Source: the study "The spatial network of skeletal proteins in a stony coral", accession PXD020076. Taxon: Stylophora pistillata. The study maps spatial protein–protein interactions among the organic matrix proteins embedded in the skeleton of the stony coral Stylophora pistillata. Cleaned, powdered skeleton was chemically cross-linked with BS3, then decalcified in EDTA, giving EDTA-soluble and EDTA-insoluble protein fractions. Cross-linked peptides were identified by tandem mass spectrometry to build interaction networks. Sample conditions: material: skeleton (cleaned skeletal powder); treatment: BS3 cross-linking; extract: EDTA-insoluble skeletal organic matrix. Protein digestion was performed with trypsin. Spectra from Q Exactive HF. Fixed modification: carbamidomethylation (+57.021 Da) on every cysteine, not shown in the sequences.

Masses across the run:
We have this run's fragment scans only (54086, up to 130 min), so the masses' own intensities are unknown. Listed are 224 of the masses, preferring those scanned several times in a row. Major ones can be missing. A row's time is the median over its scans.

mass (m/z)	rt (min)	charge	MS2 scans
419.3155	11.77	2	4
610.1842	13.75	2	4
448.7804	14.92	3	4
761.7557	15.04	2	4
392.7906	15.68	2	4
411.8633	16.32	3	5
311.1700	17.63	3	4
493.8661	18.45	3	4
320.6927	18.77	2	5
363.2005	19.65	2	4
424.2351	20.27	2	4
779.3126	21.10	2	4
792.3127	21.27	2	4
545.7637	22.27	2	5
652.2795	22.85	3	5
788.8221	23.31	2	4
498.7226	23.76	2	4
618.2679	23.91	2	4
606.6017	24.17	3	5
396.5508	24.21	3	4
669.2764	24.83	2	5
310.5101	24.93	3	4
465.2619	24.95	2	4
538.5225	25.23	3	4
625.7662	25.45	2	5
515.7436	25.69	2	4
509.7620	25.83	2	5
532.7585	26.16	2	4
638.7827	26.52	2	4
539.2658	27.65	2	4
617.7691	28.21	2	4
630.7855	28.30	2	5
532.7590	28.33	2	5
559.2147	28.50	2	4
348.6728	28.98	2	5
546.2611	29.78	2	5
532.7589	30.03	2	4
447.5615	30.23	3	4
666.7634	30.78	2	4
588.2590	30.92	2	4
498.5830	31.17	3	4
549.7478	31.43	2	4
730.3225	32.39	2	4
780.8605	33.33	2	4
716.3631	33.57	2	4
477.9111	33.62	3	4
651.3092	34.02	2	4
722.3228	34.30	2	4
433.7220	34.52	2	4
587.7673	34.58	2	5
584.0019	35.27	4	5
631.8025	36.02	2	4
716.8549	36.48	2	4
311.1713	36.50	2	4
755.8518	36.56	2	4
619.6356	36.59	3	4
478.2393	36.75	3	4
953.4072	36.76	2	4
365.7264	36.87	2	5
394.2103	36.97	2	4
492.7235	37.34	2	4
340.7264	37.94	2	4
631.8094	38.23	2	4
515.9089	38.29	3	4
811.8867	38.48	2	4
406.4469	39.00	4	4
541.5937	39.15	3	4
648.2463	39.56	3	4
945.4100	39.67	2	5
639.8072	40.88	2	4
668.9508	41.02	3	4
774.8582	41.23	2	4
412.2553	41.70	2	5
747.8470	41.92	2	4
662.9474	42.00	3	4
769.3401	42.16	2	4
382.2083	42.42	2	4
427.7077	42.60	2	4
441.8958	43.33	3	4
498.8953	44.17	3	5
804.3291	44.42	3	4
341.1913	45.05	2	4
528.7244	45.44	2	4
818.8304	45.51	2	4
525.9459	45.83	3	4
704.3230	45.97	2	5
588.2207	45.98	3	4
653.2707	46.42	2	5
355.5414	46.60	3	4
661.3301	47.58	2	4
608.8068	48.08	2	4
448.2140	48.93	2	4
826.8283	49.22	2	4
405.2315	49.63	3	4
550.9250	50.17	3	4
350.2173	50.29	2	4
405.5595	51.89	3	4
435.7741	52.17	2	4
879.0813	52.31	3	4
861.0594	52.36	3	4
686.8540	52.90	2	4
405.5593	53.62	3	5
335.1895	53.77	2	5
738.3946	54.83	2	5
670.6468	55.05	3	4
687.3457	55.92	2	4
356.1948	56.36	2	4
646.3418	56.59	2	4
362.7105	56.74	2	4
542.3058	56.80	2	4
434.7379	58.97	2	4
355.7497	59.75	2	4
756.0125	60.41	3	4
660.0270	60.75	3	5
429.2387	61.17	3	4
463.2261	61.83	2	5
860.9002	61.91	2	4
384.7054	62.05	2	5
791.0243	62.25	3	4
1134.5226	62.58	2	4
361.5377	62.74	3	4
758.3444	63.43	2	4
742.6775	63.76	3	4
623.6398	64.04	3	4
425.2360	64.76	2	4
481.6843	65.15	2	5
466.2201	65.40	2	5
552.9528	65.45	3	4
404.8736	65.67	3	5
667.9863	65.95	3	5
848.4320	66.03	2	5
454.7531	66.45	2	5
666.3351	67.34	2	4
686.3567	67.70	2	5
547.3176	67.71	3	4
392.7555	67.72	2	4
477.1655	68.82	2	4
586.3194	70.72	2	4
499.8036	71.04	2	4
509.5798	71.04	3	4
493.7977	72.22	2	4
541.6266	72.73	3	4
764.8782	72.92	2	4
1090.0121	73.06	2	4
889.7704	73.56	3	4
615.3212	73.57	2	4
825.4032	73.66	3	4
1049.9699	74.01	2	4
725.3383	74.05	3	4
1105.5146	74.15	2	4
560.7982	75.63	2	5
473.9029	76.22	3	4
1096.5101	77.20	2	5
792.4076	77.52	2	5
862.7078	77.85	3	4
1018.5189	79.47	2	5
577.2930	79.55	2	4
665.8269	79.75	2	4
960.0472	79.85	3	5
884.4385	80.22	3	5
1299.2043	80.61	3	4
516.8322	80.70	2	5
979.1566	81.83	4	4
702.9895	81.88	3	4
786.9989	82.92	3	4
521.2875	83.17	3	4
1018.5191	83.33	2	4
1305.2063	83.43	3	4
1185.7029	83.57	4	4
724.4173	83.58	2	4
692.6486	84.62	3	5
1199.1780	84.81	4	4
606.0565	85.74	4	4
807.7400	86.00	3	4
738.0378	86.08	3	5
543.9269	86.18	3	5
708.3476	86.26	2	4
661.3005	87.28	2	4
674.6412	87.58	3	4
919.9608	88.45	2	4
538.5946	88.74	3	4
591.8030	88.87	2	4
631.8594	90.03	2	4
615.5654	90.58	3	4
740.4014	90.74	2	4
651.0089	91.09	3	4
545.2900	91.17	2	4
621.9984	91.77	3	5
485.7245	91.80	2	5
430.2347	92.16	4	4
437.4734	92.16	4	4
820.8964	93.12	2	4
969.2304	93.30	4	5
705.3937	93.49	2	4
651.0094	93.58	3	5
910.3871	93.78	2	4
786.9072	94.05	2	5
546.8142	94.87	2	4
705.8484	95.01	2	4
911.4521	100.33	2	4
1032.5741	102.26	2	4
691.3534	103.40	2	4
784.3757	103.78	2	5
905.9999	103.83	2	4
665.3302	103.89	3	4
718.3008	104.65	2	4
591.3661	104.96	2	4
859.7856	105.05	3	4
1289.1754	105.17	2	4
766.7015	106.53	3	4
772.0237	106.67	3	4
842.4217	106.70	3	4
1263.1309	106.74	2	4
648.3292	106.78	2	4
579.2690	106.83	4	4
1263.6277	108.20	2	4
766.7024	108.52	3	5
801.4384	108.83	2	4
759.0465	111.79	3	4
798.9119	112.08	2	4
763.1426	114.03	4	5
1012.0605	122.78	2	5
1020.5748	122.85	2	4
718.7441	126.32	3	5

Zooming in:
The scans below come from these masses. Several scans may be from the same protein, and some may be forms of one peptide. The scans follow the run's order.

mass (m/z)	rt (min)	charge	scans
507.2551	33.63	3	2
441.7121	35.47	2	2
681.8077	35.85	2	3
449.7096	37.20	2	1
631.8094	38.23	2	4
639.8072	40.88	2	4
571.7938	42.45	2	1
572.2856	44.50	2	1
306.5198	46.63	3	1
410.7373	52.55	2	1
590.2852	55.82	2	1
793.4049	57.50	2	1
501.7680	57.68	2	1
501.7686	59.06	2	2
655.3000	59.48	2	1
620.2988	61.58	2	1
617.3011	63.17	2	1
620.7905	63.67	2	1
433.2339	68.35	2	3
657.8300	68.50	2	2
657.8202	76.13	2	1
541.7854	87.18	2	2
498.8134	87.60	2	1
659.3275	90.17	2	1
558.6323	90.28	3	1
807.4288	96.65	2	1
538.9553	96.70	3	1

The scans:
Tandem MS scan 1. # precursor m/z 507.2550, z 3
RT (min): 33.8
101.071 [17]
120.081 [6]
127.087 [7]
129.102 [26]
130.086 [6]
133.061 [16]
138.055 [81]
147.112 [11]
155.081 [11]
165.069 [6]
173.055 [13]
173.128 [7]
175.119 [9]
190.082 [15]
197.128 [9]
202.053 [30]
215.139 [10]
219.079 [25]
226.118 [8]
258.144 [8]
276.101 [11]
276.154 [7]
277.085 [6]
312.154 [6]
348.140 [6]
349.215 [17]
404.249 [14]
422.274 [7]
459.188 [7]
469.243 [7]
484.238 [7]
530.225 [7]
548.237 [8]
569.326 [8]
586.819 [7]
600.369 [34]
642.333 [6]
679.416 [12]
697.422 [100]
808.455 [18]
Proposed peptide: AM[+15.9949]ESLM[+15.9949]QPPVKEK [near certain, 99%]
Protein: Transferrin-like domain-containing protein (M1RYK5)
Annotation:
101.071 → imm. Q
129.102 → y1-H2O
130.086 → y1-NH3
147.112 → y1
155.081 → b2-CH4SO
197.128 → int(PV)
219.079 → b2
226.118 → int(QP)
258.144 → y2-H2O
276.101 → int(M[+15.9949]Q)
276.154 → y2
277.085 → int(M[+15.9949]E)
349.215 → y6^2
404.249 → y3
422.274 → int(PPVK)
484.238 → b5-CH4SO
530.225 → b5-H2O
548.237 → b5
586.819 → y10^2
600.369 → y5
642.333 → y11-H2O^2
679.416 → y6-H2O
697.422 → y6
808.455 → y7-NH3

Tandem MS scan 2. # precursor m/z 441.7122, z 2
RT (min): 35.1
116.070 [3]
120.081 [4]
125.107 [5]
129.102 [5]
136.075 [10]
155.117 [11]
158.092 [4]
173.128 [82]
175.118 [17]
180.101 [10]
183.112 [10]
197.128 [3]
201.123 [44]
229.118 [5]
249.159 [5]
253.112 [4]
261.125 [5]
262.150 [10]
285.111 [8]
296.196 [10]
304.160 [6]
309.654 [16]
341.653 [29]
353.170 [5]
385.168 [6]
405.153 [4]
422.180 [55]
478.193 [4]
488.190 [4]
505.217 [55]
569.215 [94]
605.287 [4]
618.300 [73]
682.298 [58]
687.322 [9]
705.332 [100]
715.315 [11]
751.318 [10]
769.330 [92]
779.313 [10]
Proposed peptide: LSLM[+15.9949]CSR [near certain, 99%]
Protein: Transferrin-like domain-containing protein (M1RYK5)
Annotation:
158.092 → y1-NH3
173.128 → a2
175.118 → y1
183.112 → b2-H2O
201.123 → b2
253.112 → y4-CH4SO^2
261.125 → int(LM[+15.9949])
262.150 → y2
285.111 → y4^2
296.196 → b3-H2O
309.654 → y5-CH4SO^2
341.653 → y5^2
353.170 → y6-CH4SO^2
385.168 → y6^2
405.153 → y3-NH3
422.180 → y3
505.217 → y4-CH4SO
569.215 → y4
618.300 → y5-CH4SO
682.298 → y5
705.332 → y6-CH4SO
751.318 → y6-H2O
769.330 → y6

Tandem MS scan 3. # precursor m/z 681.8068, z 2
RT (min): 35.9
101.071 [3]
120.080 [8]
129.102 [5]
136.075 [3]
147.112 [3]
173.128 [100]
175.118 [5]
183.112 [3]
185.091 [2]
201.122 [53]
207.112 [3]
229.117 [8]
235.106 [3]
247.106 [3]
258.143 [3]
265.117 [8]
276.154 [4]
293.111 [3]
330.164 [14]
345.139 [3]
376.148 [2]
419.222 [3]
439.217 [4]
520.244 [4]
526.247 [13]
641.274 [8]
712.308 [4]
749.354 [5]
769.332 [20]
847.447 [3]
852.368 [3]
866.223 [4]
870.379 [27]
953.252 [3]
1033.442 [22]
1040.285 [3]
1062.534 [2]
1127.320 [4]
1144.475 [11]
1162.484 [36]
Proposed peptide: none found

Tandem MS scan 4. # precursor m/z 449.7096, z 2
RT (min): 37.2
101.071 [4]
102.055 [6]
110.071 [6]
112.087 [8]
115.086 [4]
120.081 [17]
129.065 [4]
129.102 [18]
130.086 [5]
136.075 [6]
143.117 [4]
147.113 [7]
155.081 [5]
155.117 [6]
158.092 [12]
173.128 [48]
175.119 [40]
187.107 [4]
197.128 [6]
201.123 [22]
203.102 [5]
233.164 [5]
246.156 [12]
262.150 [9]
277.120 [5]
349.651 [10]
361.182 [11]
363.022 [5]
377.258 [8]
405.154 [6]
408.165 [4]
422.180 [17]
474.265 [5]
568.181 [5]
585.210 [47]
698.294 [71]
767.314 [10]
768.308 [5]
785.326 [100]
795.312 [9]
Compared with scan 2, the neutral mass is about 15.99 Da heavier. Recurring here: scan 2's b2, y1, y2 and y3. Shifted by that mass, divided by the ion's charge: scan 2's y4 to 585.210, y5 to 698.294, y5^2 to 349.651, y6 to 785.326.
Proposed peptide: LSLM[+31.9898]CSR [very likely, 90%]
Protein: Transferrin-like domain-containing protein (M1RYK5)
Annotation:
112.087 → imm. R-NH3
158.092 → y1-NH3
173.128 → a2
175.119 → y1
201.123 → b2
262.150 → y2
277.120 → int(LM[+31.9898])
349.651 → y5^2
405.154 → y3-NH3
422.180 → y3
568.181 → y4-NH3
585.210 → y4
698.294 → y5
767.314 → y6-H2O
785.326 → y6

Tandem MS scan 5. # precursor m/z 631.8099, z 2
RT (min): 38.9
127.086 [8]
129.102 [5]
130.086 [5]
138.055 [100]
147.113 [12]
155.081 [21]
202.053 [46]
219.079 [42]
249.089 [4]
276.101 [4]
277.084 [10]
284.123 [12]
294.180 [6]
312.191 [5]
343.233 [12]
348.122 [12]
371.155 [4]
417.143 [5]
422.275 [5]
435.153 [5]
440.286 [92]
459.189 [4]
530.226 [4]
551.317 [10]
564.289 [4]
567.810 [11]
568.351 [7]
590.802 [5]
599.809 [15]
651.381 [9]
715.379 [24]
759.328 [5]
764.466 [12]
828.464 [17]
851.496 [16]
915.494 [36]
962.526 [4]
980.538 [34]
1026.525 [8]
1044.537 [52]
Compared with scan 1, the neutral mass is about 257.14 Da lighter. Recurring here: scan 1's b2 and y1. Shifted by that mass: that scan's y5 to 343.233 (y3 here), y6 to 440.286 (y4 here).
Proposed peptide: AM[+15.9949]ESLM[+15.9949]QPPVK [near certain, 99%]
Protein: Transferrin-like domain-containing protein (M1RYK5)
Annotation:
129.102 → y1-H2O
130.086 → y1-NH3
147.113 → y1
155.081 → b2-CH4SO
219.079 → b2
249.089 → int(M[+15.9949]E-CO)
276.101 → int(M[+15.9949]Q)
277.084 → int(M[+15.9949]E)
284.123 → b3-CH4SO
294.180 → int(PPV)
343.233 → y3
348.122 → b3
371.155 → b4-CH4SO
417.143 → b4-H2O
422.275 → y4-H2O
435.153 → b4
440.286 → y4
530.226 → b5-H2O
551.317 → y5-NH3
599.809 → precursor-CH4SO^2
651.381 → y6-CH4SO
715.379 → y6
759.328 → b7-CH4SO
764.466 → y7-CH4SO
828.464 → y7
851.496 → y8-CH4SO
915.494 → y8
980.538 → y9-CH4SO
1026.525 → y9-H2O
1044.537 → y9

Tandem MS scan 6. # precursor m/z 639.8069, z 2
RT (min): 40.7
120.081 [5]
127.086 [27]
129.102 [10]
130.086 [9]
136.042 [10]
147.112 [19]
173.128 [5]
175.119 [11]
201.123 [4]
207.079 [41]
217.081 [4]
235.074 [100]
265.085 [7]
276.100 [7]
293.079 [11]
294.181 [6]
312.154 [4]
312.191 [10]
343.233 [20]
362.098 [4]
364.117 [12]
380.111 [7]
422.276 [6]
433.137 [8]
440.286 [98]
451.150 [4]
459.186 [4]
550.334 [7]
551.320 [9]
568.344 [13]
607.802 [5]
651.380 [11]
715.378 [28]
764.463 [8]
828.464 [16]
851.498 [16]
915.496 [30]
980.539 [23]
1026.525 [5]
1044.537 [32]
Relative to scan 5, the neutral mass is about 15.99 Da heavier. The peaks in common include scan 5's y1, y3, y4, y6, y7, y8 and y9. Moved by the same mass: that scan's b2 to 235.074, b3 to 364.117, b4 to 451.150.
Proposed peptide: AM[+31.9898]ESLM[+15.9949]QPPVK [very likely, 90%]
Protein: Transferrin-like domain-containing protein (M1RYK5)
Annotation:
129.102 → y1-H2O
130.086 → y1-NH3
147.112 → y1
173.128 → int(SL-CO)
201.123 → int(SL)
207.079 → a2
217.081 → int(ES)
235.074 → b2
265.085 → int(M[+31.9898]E-CO)
276.100 → int(M[+15.9949]Q)
293.079 → int(M[+31.9898]E)
294.181 → int(PPV)
343.233 → y3
362.098 → int(M[+31.9898]ES-H2O)
364.117 → b3
380.111 → int(M[+31.9898]ES)
422.276 → y4-H2O
433.137 → b4-H2O
440.286 → y4
451.150 → b4
551.320 → y5-NH3
568.344 → y5
651.380 → y6-CH4SO
715.378 → y6
764.463 → y7-CH4SO
828.464 → y7
851.498 → y8-CH4SO
915.496 → y8
980.539 → y9-CH4SO
1026.525 → y9-H2O
1044.537 → y9

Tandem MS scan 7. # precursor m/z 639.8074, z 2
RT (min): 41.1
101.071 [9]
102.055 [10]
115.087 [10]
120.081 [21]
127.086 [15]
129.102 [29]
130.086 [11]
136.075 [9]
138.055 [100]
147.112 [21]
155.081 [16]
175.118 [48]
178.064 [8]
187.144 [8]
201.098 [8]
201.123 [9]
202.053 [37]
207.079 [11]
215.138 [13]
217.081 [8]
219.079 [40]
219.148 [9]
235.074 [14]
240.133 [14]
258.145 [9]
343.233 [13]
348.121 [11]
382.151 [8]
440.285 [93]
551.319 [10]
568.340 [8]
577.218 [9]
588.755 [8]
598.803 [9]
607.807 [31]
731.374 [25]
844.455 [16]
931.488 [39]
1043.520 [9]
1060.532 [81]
Same precursor as scan 6 and at about the same time. A modification may sit on another residue here, which would move the fragments between the two sites. The peaks in common include that scan's y1, y3, y4 and y5.
Proposed peptide: AM[+15.9949]ESLM[+31.9898]QPPVK [very likely, 90%]
Protein: Transferrin-like domain-containing protein (M1RYK5)
Annotation:
101.071 → imm. Q
102.055 → imm. E
129.102 → y1-H2O
130.086 → y1-NH3
147.112 → y1
155.081 → b2-CH4SO
201.123 → int(SL)
217.081 → int(ES)
219.079 → b2
343.233 → y3
348.121 → b3
440.285 → y4
551.319 → y5-NH3
568.340 → y5
607.807 → precursor-CH4SO^2
731.374 → y6
844.455 → y7
931.488 → y8
1060.532 → y9

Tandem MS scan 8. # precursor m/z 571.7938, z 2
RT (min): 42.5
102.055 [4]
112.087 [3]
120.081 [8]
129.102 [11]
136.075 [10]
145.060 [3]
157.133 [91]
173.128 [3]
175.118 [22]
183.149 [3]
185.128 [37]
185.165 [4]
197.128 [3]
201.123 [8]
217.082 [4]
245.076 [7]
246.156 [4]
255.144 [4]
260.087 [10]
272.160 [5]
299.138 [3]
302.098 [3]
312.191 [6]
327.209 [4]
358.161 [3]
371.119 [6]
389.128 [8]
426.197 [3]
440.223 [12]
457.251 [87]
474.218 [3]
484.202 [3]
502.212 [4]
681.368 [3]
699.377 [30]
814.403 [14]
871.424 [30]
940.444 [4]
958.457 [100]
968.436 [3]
Proposed peptide: ALSGDELPNAR [near certain, 99%]
Protein: Peroxidasin-like (PXDN, A0A2B4RST0)
Annotation:
102.055 → imm. E
112.087 → imm. R-NH3
145.060 → int(SG)
157.133 → a2
173.128 → int(LS-CO)
175.118 → y1
185.128 → b2
201.123 → int(LS)
217.082 → int(DE-CO)
245.076 → int(DE)
246.156 → y2
260.087 → int(SGD)
272.160 → b3
302.098 → int(GDE)
358.161 → int(DEL)
389.128 → int(SGDE)
426.197 → b5-H2O
440.223 → y4-NH3
457.251 → y4
681.368 → y6-H2O
699.377 → y6
814.403 → y7
871.424 → y8
940.444 → y9-H2O
958.457 → y9

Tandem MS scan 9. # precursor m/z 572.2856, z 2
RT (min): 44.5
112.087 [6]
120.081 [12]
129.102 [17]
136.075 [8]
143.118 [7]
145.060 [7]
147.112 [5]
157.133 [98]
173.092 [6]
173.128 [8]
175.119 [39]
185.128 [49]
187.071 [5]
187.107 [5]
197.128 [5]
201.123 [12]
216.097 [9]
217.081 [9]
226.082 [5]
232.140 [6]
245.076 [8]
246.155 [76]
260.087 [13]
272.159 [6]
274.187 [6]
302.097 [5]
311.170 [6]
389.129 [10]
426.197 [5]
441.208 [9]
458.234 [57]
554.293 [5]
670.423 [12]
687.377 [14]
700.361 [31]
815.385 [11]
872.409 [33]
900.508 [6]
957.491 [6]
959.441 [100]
Against scan 8, this peptide measures about 0.98 Da heavier. Shared peaks include that scan's b2, b3, y1 and y2. Moved by the same mass: scan 8's y4 to 458.234, y6 to 700.361, y7 to 815.385, y8 to 872.409, y9 to 959.441.
Proposed peptide: ALSGDELPN[+0.9840]AR [near certain, 99%]
Protein: Peroxidasin-like (PXDN, A0A2B4RST0)
Annotation:
112.087 → imm. R-NH3
145.060 → int(SG)
157.133 → a2
173.128 → int(LS-CO)
175.119 → y1
185.128 → b2
187.071 → int(N[+0.9840]A)
201.123 → int(LS)
217.081 → int(DE-CO)
245.076 → int(DE)
246.155 → y2
260.087 → int(SGD)
272.159 → b3
302.097 → int(GDE)
311.170 → b4-H2O
389.129 → int(SGDE)
426.197 → b5-H2O
441.208 → y4-NH3
458.234 → y4
554.293 → y5-NH3
700.361 → y6
815.385 → y7
872.409 → y8
959.441 → y9

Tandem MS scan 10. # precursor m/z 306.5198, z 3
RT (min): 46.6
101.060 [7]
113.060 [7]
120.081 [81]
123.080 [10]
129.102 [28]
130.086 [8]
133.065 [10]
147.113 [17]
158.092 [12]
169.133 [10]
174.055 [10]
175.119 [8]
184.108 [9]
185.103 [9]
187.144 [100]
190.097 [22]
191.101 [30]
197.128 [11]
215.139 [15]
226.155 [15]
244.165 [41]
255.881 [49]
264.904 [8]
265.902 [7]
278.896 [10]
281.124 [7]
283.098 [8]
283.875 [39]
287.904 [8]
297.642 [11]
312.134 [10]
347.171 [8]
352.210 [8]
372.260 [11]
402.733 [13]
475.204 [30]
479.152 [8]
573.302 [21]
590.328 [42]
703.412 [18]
Proposed peptide: ITLW[+31.9898]KPK [very likely, 90%]
Protein: Transferrin-like domain-containing protein (M1RYK5)
Annotation:
129.102 → y1-H2O
130.086 → y1-NH3
147.113 → y1
187.144 → a2
197.128 → b2-H2O
215.139 → b2
226.155 → y2-H2O
244.165 → y2
352.210 → y5^2
372.260 → y3
402.733 → y6^2
573.302 → y4-NH3
590.328 → y4
703.412 → y5

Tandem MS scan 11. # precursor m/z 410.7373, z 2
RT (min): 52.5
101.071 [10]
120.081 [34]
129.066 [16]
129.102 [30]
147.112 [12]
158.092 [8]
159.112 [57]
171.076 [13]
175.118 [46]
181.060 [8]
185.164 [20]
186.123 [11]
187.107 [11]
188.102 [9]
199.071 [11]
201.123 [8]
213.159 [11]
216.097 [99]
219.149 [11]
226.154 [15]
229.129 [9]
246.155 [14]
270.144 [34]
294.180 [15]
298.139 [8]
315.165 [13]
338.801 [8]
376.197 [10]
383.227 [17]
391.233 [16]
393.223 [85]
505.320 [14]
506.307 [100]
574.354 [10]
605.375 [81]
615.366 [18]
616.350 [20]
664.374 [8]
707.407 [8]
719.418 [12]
Proposed peptide: TNVLFAR [near certain, 99%]
Protein: Transferrin-like domain-containing protein (M1RYK5)
Annotation:
120.081 → imm. F
158.092 → y1-NH3
175.118 → y1
185.164 → int(VL-CO)
188.102 → a2
199.071 → b2-NH3
213.159 → int(VL)
216.097 → b2
229.129 → y2-NH3
246.155 → y2
298.139 → b3-NH3
315.165 → b3
376.197 → y3-NH3
393.223 → y3
506.307 → y4
605.375 → y5
719.418 → y6

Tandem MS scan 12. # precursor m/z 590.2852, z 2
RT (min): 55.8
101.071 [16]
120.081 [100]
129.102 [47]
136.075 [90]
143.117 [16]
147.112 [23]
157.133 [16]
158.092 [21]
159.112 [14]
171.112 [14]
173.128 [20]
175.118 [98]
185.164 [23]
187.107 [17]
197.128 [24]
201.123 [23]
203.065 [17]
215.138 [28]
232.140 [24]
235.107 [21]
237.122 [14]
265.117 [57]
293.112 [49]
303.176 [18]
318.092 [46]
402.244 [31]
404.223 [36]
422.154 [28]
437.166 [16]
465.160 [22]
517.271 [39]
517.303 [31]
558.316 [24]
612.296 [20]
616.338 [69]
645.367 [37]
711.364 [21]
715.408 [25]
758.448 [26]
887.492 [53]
Proposed peptide: SDDFVVN[+0.9840]AVGR [near certain, 99%]
Protein: Proprotein convertase subtilisin/kexin type 5 (PC6, A0A2B4RZI7)
Annotation:
120.081 → imm. F
158.092 → y1-NH3
175.118 → y1
203.065 → b2
232.140 → y2
318.092 → b3
402.244 → y4
437.166 → a4
465.160 → b4
517.271 → y5
616.338 → y6
715.408 → y7

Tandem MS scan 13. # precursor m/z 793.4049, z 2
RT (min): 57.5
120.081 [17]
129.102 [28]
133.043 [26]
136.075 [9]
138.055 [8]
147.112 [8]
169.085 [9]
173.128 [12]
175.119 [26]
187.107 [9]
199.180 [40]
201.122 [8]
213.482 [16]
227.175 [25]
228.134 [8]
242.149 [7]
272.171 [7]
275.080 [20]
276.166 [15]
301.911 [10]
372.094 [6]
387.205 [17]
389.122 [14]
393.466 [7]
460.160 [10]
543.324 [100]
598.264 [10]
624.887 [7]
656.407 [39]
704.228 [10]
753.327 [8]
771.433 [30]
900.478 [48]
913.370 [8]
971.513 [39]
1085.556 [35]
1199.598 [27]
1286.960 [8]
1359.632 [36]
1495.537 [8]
Proposed peptide: IICNNAEDIPAVTR [near certain, 99%]
Protein: Peroxidasin-like (PXDN, A0A2B4RST0)
Annotation:
133.043 → imm. C(cam)
173.128 → int(VT-CO)
175.119 → y1
199.180 → a2
201.122 → int(VT)
227.175 → b2
275.080 → int(CN)
276.166 → y2
387.205 → b3
389.122 → int(CNN)
460.160 → int(CNNA)
543.324 → y5
598.264 → b5-NH3
656.407 → y6
771.433 → y7
900.478 → y8
913.370 → b8-NH3
971.513 → y9
1085.556 → y10
1199.598 → y11
1359.632 → y12

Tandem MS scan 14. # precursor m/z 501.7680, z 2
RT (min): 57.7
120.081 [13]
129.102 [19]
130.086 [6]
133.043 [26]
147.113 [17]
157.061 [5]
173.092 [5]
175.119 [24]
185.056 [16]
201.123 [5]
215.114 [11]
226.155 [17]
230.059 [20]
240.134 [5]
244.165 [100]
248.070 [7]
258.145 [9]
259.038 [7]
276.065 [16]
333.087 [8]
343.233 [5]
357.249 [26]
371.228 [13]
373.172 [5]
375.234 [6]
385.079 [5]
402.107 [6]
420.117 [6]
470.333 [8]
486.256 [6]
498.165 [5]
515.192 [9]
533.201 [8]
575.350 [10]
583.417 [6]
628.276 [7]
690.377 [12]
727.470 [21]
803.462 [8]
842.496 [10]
Proposed peptide: CDGSLILPK [near certain, 99%]
Protein: Galaxin-like repeats domain-containing protein (AWC38_SpisGene11963, A0A2B4S4I5)
Annotation:
129.102 → y1-H2O
130.086 → y1-NH3
133.043 → a1
147.113 → y1
201.123 → int(SL)
226.155 → y2-H2O
240.134 → int(GSL-H2O)
244.165 → y2
248.070 → a2
258.145 → int(GSL)
276.065 → b2
333.087 → b3
357.249 → y3
371.228 → int(GSLI)
373.172 → int(DGSL)
402.107 → b4-H2O
420.117 → b4
470.333 → y4
515.192 → b5-H2O
533.201 → b5
583.417 → y5
628.276 → b6-H2O
727.470 → y7
842.496 → y8

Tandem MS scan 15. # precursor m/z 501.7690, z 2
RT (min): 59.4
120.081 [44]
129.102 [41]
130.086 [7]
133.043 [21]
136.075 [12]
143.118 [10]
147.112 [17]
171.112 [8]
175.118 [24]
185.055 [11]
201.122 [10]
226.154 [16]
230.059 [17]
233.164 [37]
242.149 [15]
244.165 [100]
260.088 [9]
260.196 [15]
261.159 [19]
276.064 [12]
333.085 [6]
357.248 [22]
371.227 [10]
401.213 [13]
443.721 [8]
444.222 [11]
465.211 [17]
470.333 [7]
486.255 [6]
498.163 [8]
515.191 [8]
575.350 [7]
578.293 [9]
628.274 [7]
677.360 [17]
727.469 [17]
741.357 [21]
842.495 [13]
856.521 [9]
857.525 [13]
The same precursor as scan 14, but 2 min later. The peaks in common include that scan's b2, b3, y1, y2, y3, y4, y7 and y8.
Proposed peptide: CDGSLILPK [near certain, 99%]
Protein: Galaxin-like repeats domain-containing protein (AWC38_SpisGene11963, A0A2B4S4I5)
Annotation:
129.102 → y1-H2O
130.086 → y1-NH3
133.043 → a1
147.112 → y1
226.154 → y2-H2O
244.165 → y2
260.088 → int(DGS)
276.064 → b2
333.085 → b3
357.248 → y3
371.227 → int(GSLI)
470.333 → y4
515.191 → b5-H2O
628.274 → b6-H2O
727.469 → y7
741.357 → b7-H2O
842.495 → y8

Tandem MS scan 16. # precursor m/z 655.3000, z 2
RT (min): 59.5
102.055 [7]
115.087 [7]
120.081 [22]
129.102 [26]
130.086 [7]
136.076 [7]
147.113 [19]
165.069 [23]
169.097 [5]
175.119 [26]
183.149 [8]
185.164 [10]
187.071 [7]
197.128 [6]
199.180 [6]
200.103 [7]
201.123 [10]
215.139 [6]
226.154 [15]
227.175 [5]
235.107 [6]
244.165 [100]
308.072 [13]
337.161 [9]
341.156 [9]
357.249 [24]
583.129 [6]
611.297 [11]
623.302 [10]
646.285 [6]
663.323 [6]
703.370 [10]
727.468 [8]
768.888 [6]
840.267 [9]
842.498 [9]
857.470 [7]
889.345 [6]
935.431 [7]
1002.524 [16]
Relative to scan 15, this peptide measures about 307.06 Da heavier. Recurring here: scan 15's y1, y2, y3, y7 and y8. Moved by the same mass: scan 15's b2 to 583.129 (b4 here).
Proposed peptide: M[+15.9949]CCDGSLILPK [near certain, 99%]
Protein: Galaxin-like repeats domain-containing protein (AWC38_SpisGene11963, A0A2B4S4I5)
Annotation:
129.102 → y1-H2O
130.086 → y1-NH3
147.113 → y1
199.180 → int(LI-CO)
201.123 → int(SL)
226.154 → y2-H2O
227.175 → int(LI)
244.165 → y2
308.072 → b2
357.249 → y3
583.129 → b4
623.302 → precursor-CH4SO^2
727.468 → y7
840.267 → b7
842.498 → y8
1002.524 → y9

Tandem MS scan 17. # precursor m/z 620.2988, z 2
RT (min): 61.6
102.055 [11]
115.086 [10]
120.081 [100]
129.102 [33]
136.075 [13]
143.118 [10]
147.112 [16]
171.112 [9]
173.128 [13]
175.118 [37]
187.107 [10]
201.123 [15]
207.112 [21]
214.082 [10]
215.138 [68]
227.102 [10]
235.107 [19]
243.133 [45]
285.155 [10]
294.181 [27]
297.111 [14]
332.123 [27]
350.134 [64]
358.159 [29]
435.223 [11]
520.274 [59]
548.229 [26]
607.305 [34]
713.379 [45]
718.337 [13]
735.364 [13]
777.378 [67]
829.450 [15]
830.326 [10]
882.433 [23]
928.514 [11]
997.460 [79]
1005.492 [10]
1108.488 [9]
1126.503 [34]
Proposed peptide: IEDFQSPEFK [near certain, 99%]
Protein: Transferrin-like domain-containing protein (M1RYK5)
Annotation:
102.055 → imm. E
120.081 → imm. F
129.102 → y1-H2O
147.112 → y1
215.138 → a2
227.102 → int(PE)
243.133 → b2
294.181 → y2
358.159 → b3
520.274 → y4
607.305 → y5
718.337 → y6-NH3
735.364 → y6
882.433 → y7
997.460 → y8
1108.488 → y9-H2O
1126.503 → y9

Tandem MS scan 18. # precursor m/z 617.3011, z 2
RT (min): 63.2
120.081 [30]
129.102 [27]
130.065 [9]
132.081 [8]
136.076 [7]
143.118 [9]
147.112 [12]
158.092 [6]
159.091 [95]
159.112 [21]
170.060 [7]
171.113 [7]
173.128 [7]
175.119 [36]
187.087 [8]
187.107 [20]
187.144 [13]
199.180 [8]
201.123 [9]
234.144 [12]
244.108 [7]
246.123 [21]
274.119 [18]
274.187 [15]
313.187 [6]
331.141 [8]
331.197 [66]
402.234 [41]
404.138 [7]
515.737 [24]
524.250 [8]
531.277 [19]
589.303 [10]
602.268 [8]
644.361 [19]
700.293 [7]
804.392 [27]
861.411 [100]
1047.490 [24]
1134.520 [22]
Proposed peptide: VSWGCIEAPSK [near certain, 99%]
Protein: Transferrin-like domain-containing protein (M1RYK5)
Annotation:
129.102 → y1-H2O
147.112 → y1
159.091 → imm. W
159.112 → a2
187.107 → b2
234.144 → y2
244.108 → int(WG)
246.123 → int(SW-CO)
274.119 → int(SW)
313.187 → y3-H2O
331.141 → int(SWG)
331.197 → y3
402.234 → y4
404.138 → int(WGC)
515.737 → y9-NH3^2
524.250 → y9^2
531.277 → y5
644.361 → y6
804.392 → y7
861.411 → y8
1047.490 → y9
1134.520 → y10

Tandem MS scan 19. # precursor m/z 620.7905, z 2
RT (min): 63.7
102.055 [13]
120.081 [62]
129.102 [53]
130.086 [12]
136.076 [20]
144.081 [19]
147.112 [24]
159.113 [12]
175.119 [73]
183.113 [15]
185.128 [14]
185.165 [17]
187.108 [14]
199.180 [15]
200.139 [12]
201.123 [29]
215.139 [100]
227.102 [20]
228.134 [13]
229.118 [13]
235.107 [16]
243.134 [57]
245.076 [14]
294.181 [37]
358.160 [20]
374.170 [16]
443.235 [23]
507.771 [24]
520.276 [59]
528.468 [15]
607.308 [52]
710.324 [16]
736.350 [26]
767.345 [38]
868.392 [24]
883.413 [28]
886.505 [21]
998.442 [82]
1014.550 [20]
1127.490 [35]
Relative to scan 17, this peptide measures about 0.98 Da heavier. Recurring here: scan 17's b2, b3, y1, y2, y4 and y5. Shifted by that mass: scan 17's y6 to 736.350, y7 to 883.413, y8 to 998.442, y9 to 1127.490.
Proposed peptide: IEDFQ[+0.9840]SPEFK [near certain, 99%]
Protein: Transferrin-like domain-containing protein (M1RYK5)
Annotation:
102.055 → imm. E
120.081 → imm. F
129.102 → y1-H2O
130.086 → y1-NH3
147.112 → y1
215.139 → a2
227.102 → int(PE)
243.134 → b2
245.076 → int(ED)
294.181 → y2
358.160 → b3
374.170 → int(PEF)
520.276 → y4
607.308 → y5
736.350 → y6
883.413 → y7
998.442 → y8
1127.490 → y9

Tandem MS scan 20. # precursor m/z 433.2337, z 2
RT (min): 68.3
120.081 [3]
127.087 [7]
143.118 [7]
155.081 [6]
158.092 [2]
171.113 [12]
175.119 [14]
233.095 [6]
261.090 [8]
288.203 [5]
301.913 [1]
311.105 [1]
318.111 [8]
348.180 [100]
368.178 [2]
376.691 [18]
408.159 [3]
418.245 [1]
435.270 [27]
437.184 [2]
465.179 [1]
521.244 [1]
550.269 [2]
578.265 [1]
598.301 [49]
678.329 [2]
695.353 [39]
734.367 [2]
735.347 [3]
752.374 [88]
Proposed peptide: LGPM[+31.9898]FLR [very likely, 90%]
Protein: Transferrin-like domain-containing protein (M1RYK5)
Annotation:
120.081 → imm. F
127.087 → int(GP-CO)
143.118 → a2
155.081 → int(GP)
158.092 → y1-NH3
171.113 → b2
175.119 → y1
233.095 → int(PM[+31.9898]-CO)
261.090 → int(PM[+31.9898])
288.203 → y2
311.105 → int(M[+31.9898]F)
318.111 → int(GPM[+31.9898])
348.180 → y5^2
368.178 → y6-NH3^2
376.691 → y6^2
408.159 → int(PM[+31.9898]F)
418.245 → y3-NH3
435.270 → y3
465.179 → int(GPM[+31.9898]F)
521.244 → int(PM[+31.9898]FL)
550.269 → a5
578.265 → b5
598.301 → y4
678.329 → y5-NH3
695.353 → y5
735.347 → y6-NH3
752.374 → y6

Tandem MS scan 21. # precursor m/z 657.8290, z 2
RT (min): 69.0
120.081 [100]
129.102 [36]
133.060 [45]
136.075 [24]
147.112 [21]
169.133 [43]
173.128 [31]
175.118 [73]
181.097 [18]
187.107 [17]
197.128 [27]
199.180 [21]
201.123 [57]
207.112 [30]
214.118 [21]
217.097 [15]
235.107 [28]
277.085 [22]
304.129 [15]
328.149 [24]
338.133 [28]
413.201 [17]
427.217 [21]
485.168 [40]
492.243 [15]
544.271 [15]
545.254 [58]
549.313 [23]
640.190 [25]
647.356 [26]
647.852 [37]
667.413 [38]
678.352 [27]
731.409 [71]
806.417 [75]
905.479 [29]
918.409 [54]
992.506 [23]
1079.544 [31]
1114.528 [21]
Proposed peptide: FSSSVQENLFR with an M+1 precursor [near certain, 99%]
Protein: Peroxidasin-like (PXDN, A0A2B4RST0)
Annotation:
120.081 → imm. F
175.118 → y1
207.112 → a2
217.097 → b2-H2O
235.107 → b2
304.129 → b3-H2O
549.313 → y4
678.352 → y5
806.417 → y6
905.479 → y7
992.506 → y8
1079.544 → y9

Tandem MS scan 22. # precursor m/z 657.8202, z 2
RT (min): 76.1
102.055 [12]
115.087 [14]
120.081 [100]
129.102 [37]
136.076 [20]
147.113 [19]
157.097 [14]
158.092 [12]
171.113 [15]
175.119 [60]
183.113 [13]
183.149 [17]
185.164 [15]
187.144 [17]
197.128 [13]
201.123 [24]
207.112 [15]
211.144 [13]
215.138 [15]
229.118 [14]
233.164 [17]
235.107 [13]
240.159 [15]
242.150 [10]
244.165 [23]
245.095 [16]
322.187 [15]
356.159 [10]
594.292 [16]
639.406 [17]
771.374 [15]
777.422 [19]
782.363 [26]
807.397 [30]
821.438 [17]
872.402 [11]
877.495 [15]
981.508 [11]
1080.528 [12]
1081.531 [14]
Proposed peptide: FSSSVQEN[+0.9840]LFR [long shot, 35%]; alternatively FSSSVQ[+0.9840]ENLFR [long shot, 20%]
Protein: Peroxidasin-like (PXDN, A0A2B4RST0), if the peptide is right
Annotation, taking the likeliest candidate:
102.055 → imm. E
120.081 → imm. F
158.092 → y1-NH3
175.119 → y1
207.112 → a2
235.107 → b2
322.187 → y2
807.397 → y6
1080.528 → y9
1081.531 → y9 isotope

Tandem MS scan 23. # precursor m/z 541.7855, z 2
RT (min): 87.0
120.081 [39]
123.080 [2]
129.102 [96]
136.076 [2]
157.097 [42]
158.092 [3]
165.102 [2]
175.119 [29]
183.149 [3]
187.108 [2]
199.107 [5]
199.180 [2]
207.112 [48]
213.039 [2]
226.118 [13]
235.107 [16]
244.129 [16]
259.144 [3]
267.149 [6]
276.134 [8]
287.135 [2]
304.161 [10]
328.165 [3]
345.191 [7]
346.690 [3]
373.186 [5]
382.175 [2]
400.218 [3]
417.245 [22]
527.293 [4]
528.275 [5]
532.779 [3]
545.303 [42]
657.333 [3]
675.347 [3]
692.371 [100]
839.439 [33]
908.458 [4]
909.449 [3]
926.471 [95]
Proposed peptide: GVSFFQLER [near certain, 99%]
Protein: Peroxidasin-like (PXDN, A0A2B4RST0)
Annotation:
120.081 → imm. F
129.102 → a2
157.097 → b2
158.092 → y1-NH3
175.119 → y1
187.108 → int(VS)
207.112 → int(SF-CO)
226.118 → b3-H2O
235.107 → int(SF)
244.129 → b3
276.134 → int(FQ)
287.135 → y2-NH3
304.161 → y2
346.690 → y5^2
373.186 → b4-H2O
382.175 → int(SFF)
400.218 → y3-NH3
417.245 → y3
527.293 → y4-H2O
528.275 → y4-NH3
532.779 → precursor-H2O^2
545.303 → y4
675.347 → y5-NH3
692.371 → y5
839.439 → y6
909.449 → y7-NH3
926.471 → y7

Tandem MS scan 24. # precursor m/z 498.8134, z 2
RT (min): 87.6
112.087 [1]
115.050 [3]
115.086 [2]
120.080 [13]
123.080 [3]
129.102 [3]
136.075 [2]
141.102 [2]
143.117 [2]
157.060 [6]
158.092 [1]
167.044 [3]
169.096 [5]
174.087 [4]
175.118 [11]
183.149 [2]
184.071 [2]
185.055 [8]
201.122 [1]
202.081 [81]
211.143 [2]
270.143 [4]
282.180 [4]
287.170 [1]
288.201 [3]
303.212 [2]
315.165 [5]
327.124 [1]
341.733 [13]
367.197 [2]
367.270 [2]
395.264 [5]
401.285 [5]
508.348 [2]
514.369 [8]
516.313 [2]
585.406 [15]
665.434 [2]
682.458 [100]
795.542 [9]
Proposed peptide: SNLPALLIR [near certain, 99%]
Protein: Testican-2 (Spock2, A0A2B4RWG8)
Annotation:
112.087 → imm. R-NH3
141.102 → int(PA-CO)
158.092 → y1-NH3
169.096 → int(PA)
174.087 → a2
175.118 → y1
183.149 → int(LP-CO)
184.071 → b2-H2O
185.055 → b2-NH3
202.081 → b2
211.143 → int(LP)
282.180 → int(LPA)
287.170 → a3
288.201 → y2
315.165 → b3
341.733 → y6^2
395.264 → int(LPAL)
401.285 → y3
508.348 → int(PALLI)
514.369 → y4
585.406 → y5
665.434 → y6-NH3
682.458 → y6
795.542 → y7

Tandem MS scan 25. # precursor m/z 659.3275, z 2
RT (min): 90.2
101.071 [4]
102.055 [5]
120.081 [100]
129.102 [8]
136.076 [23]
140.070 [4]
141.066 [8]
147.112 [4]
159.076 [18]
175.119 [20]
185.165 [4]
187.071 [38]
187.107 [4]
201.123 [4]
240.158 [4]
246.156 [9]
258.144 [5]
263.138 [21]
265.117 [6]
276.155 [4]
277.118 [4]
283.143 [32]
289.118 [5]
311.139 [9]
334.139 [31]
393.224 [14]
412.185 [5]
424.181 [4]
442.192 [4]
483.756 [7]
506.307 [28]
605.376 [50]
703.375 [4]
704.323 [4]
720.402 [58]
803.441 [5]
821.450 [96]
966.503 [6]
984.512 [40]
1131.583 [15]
Relative to scan 11, the neutral mass is about 497.18 Da heavier. Recurring here: scan 11's y1, y2, y3, y4 and y5.
Proposed peptide: GEFYTN[+0.9840]VLFAR [near certain, 99%]
Protein: Transferrin-like domain-containing protein (M1RYK5)
Annotation:
102.055 → imm. E
120.081 → imm. F
136.076 → imm. Y
159.076 → a2
175.119 → y1
187.071 → b2
246.156 → y2
265.117 → int(YT)
277.118 → int(EF)
283.143 → int(FY-CO)
311.139 → int(FY)
334.139 → b3
393.224 → y3
412.185 → int(FYT)
483.756 → y8-H2O^2
506.307 → y4
605.376 → y5
703.375 → y6-NH3
720.402 → y6
803.441 → y7-H2O
821.450 → y7
966.503 → y8-H2O
984.512 → y8
1131.583 → y9

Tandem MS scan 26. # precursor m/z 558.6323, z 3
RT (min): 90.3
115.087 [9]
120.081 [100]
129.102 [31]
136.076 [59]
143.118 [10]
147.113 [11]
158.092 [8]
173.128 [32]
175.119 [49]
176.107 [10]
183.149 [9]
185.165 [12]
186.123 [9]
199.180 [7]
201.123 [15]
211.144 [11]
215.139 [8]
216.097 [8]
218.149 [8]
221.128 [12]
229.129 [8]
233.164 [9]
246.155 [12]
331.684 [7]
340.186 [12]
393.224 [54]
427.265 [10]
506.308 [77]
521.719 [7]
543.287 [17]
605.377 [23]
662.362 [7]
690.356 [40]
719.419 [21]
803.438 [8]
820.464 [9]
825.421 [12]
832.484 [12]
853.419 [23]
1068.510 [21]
Proposed peptide: SLRGEFYTNVLFAR with an M+1 precursor [toss-up, 50%]; alternatively SIRGEFYTNVLFAR with an M+1 precursor [toss-up, 50%]
Protein: Transferrin-like domain-containing protein (M1RYK5)
Annotation, taking the likeliest candidate:
120.081 → imm. F
136.076 → imm. Y
158.092 → y1-NH3
173.128 → a2
175.119 → y1
201.123 → b2
216.097 → int(TN)
229.129 → y2-NH3
246.155 → y2
393.224 → y3
506.308 → y4
543.287 → b5
605.377 → y5
662.362 → a6
690.356 → b6
719.419 → y6
803.438 → y7-NH3
820.464 → y7
825.421 → a7
853.419 → b7
1068.510 → b9

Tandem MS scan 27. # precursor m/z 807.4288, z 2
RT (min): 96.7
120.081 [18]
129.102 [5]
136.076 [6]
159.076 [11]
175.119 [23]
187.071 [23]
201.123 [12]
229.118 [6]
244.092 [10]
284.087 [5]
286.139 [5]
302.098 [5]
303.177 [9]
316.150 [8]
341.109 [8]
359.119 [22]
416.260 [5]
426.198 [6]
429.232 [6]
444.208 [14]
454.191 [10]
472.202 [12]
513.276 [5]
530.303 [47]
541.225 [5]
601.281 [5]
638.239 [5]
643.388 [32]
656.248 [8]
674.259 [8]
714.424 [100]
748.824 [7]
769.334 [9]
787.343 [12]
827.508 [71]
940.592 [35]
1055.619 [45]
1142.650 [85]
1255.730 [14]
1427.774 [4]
Proposed peptide: GEGDLSDLIAINIQR [near certain, 99%]
Protein: Peroxidasin-like (PXDN, A0A2B4RST0)
Annotation:
159.076 → a2
175.119 → y1
187.071 → b2
201.123 → int(LS)
229.118 → int(DL)
244.092 → b3
284.087 → int(EGD-H2O)
286.139 → int(GDL)
302.098 → int(EGD)
303.177 → y2
316.150 → int(DLS)
341.109 → b4-H2O
359.119 → b4
416.260 → y3
429.232 → int(LSDL)
444.208 → a5
454.191 → b5-H2O
472.202 → b5
513.276 → y4-NH3
530.303 → y4
541.225 → b6-H2O
643.388 → y5
656.248 → b7-H2O
674.259 → b7
714.424 → y6
769.334 → b8-H2O
787.343 → b8
827.508 → y7
940.592 → y8
1055.619 → y9
1142.650 → y10
1255.730 → y11
1427.774 → y13

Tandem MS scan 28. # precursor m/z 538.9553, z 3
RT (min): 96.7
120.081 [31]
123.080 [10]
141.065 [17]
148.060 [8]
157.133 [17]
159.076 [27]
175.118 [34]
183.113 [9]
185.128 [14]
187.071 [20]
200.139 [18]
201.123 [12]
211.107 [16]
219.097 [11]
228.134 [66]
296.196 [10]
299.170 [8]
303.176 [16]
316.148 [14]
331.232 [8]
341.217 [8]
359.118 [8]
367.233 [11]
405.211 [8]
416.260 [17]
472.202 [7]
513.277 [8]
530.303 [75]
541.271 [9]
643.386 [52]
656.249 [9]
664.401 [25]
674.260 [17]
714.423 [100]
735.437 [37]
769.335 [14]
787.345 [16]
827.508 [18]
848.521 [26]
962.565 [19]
Proposed peptide: GEGDLSDLIAINIQR with an M+1 precursor [near certain, 99%]
Protein: Peroxidasin-like (PXDN, A0A2B4RST0)
Annotation:
157.133 → int(IA-CO)
159.076 → a2
175.118 → y1
183.113 → int(LS-H2O)
185.128 → int(IA)
187.071 → b2
200.139 → int(IN-CO)
201.123 → int(LS)
228.134 → int(IN)
299.170 → int(AIN)
303.176 → y2
316.148 → int(DLS)
341.217 → int(INI)
359.118 → b4
416.260 → y3
472.202 → b5
513.277 → y4-NH3
530.303 → y4
643.386 → y5
656.249 → b7-H2O
674.260 → b7
714.423 → y6
769.335 → b8-H2O
787.345 → b8
827.508 → y7

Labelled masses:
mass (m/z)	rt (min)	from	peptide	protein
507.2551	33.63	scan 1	AM[+15.9949]ESLM[+15.9949]QPPVKEK	Transferrin-like domain-containing protein (M1RYK5)
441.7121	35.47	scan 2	LSLM[+15.9949]CSR	Transferrin-like domain-containing protein (M1RYK5)
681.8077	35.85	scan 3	unassigned	-
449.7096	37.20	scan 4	LSLM[+31.9898]CSR	Transferrin-like domain-containing protein (M1RYK5)
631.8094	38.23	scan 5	AM[+15.9949]ESLM[+15.9949]QPPVK	Transferrin-like domain-containing protein (M1RYK5)
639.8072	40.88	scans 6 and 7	AM[+15.9949]ESLM[+31.9898]QPPVK	Transferrin-like domain-containing protein (M1RYK5)
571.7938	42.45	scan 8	ALSGDELPNAR	PXDN
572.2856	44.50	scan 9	ALSGDELPN[+0.9840]AR	PXDN
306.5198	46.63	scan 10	ITLW[+31.9898]KPK	Transferrin-like domain-containing protein (M1RYK5)
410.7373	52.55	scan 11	TNVLFAR	Transferrin-like domain-containing protein (M1RYK5)
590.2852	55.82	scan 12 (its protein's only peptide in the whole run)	SDDFVVN[+0.9840]AVGR	PC6 (rests on one peptide)
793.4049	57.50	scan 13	IICNNAEDIPAVTR	PXDN
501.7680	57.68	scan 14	CDGSLILPK	Galaxin-like repeats domain-containing protein (A0A2B4S4I5)
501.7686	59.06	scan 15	CDGSLILPK	Galaxin-like repeats domain-containing protein (A0A2B4S4I5)
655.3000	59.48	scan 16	M[+15.9949]CCDGSLILPK	Galaxin-like repeats domain-containing protein (A0A2B4S4I5)
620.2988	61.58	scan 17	IEDFQSPEFK	Transferrin-like domain-containing protein (M1RYK5)
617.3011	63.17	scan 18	VSWGCIEAPSK	Transferrin-like domain-containing protein (M1RYK5)
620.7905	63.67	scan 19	IEDFQ[+0.9840]SPEFK	Transferrin-like domain-containing protein (M1RYK5)
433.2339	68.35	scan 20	LGPM[+31.9898]FLR	Transferrin-like domain-containing protein (M1RYK5)
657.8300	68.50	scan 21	FSSSVQENLFR with an M+1 precursor	PXDN
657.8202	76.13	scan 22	FSSSVQEN[+0.9840]LFR (only a guess)	PXDN, if the peptide is right
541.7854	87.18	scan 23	GVSFFQLER	PXDN
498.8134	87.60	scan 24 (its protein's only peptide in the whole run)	SNLPALLIR	Spock2 (rests on one peptide)
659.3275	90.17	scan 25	GEFYTN[+0.9840]VLFAR	Transferrin-like domain-containing protein (M1RYK5)
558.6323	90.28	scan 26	SLRGEFYTNVLFAR with an M+1 precursor (I or L uncertain)	Transferrin-like domain-containing protein (M1RYK5)
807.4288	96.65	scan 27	GEGDLSDLIAINIQR	PXDN
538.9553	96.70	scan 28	GEGDLSDLIAINIQR with an M+1 precursor	PXDN

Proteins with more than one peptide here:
- Scans 1, 2, 4, 5, 6, 7, 10, 11, 17, 18, 19, 20, 25 and 26: 10 peptides of Transferrin-like domain-containing protein (M1RYK5). These scans cover residues 485-495, 668-677, 784-790, 962-981, 1053-1059 and 1193-1206 of its 1340 residues.
- Scans 8, 9, 13, 21, 23, 27 and 28: 5 peptides of Peroxidasin-like (PXDN, A0A2B4RST0). These scans cover residues 412-422, 493-501, 758-783 and 908-921 of its 979 residues. Scan 22 may belong here too.
- Scans 14, 15 and 16: 2 peptides of Galaxin-like repeats domain-containing protein (AWC38_SpisGene11963, A0A2B4S4I5). These scans cover residues 266-276 of its 285 residues.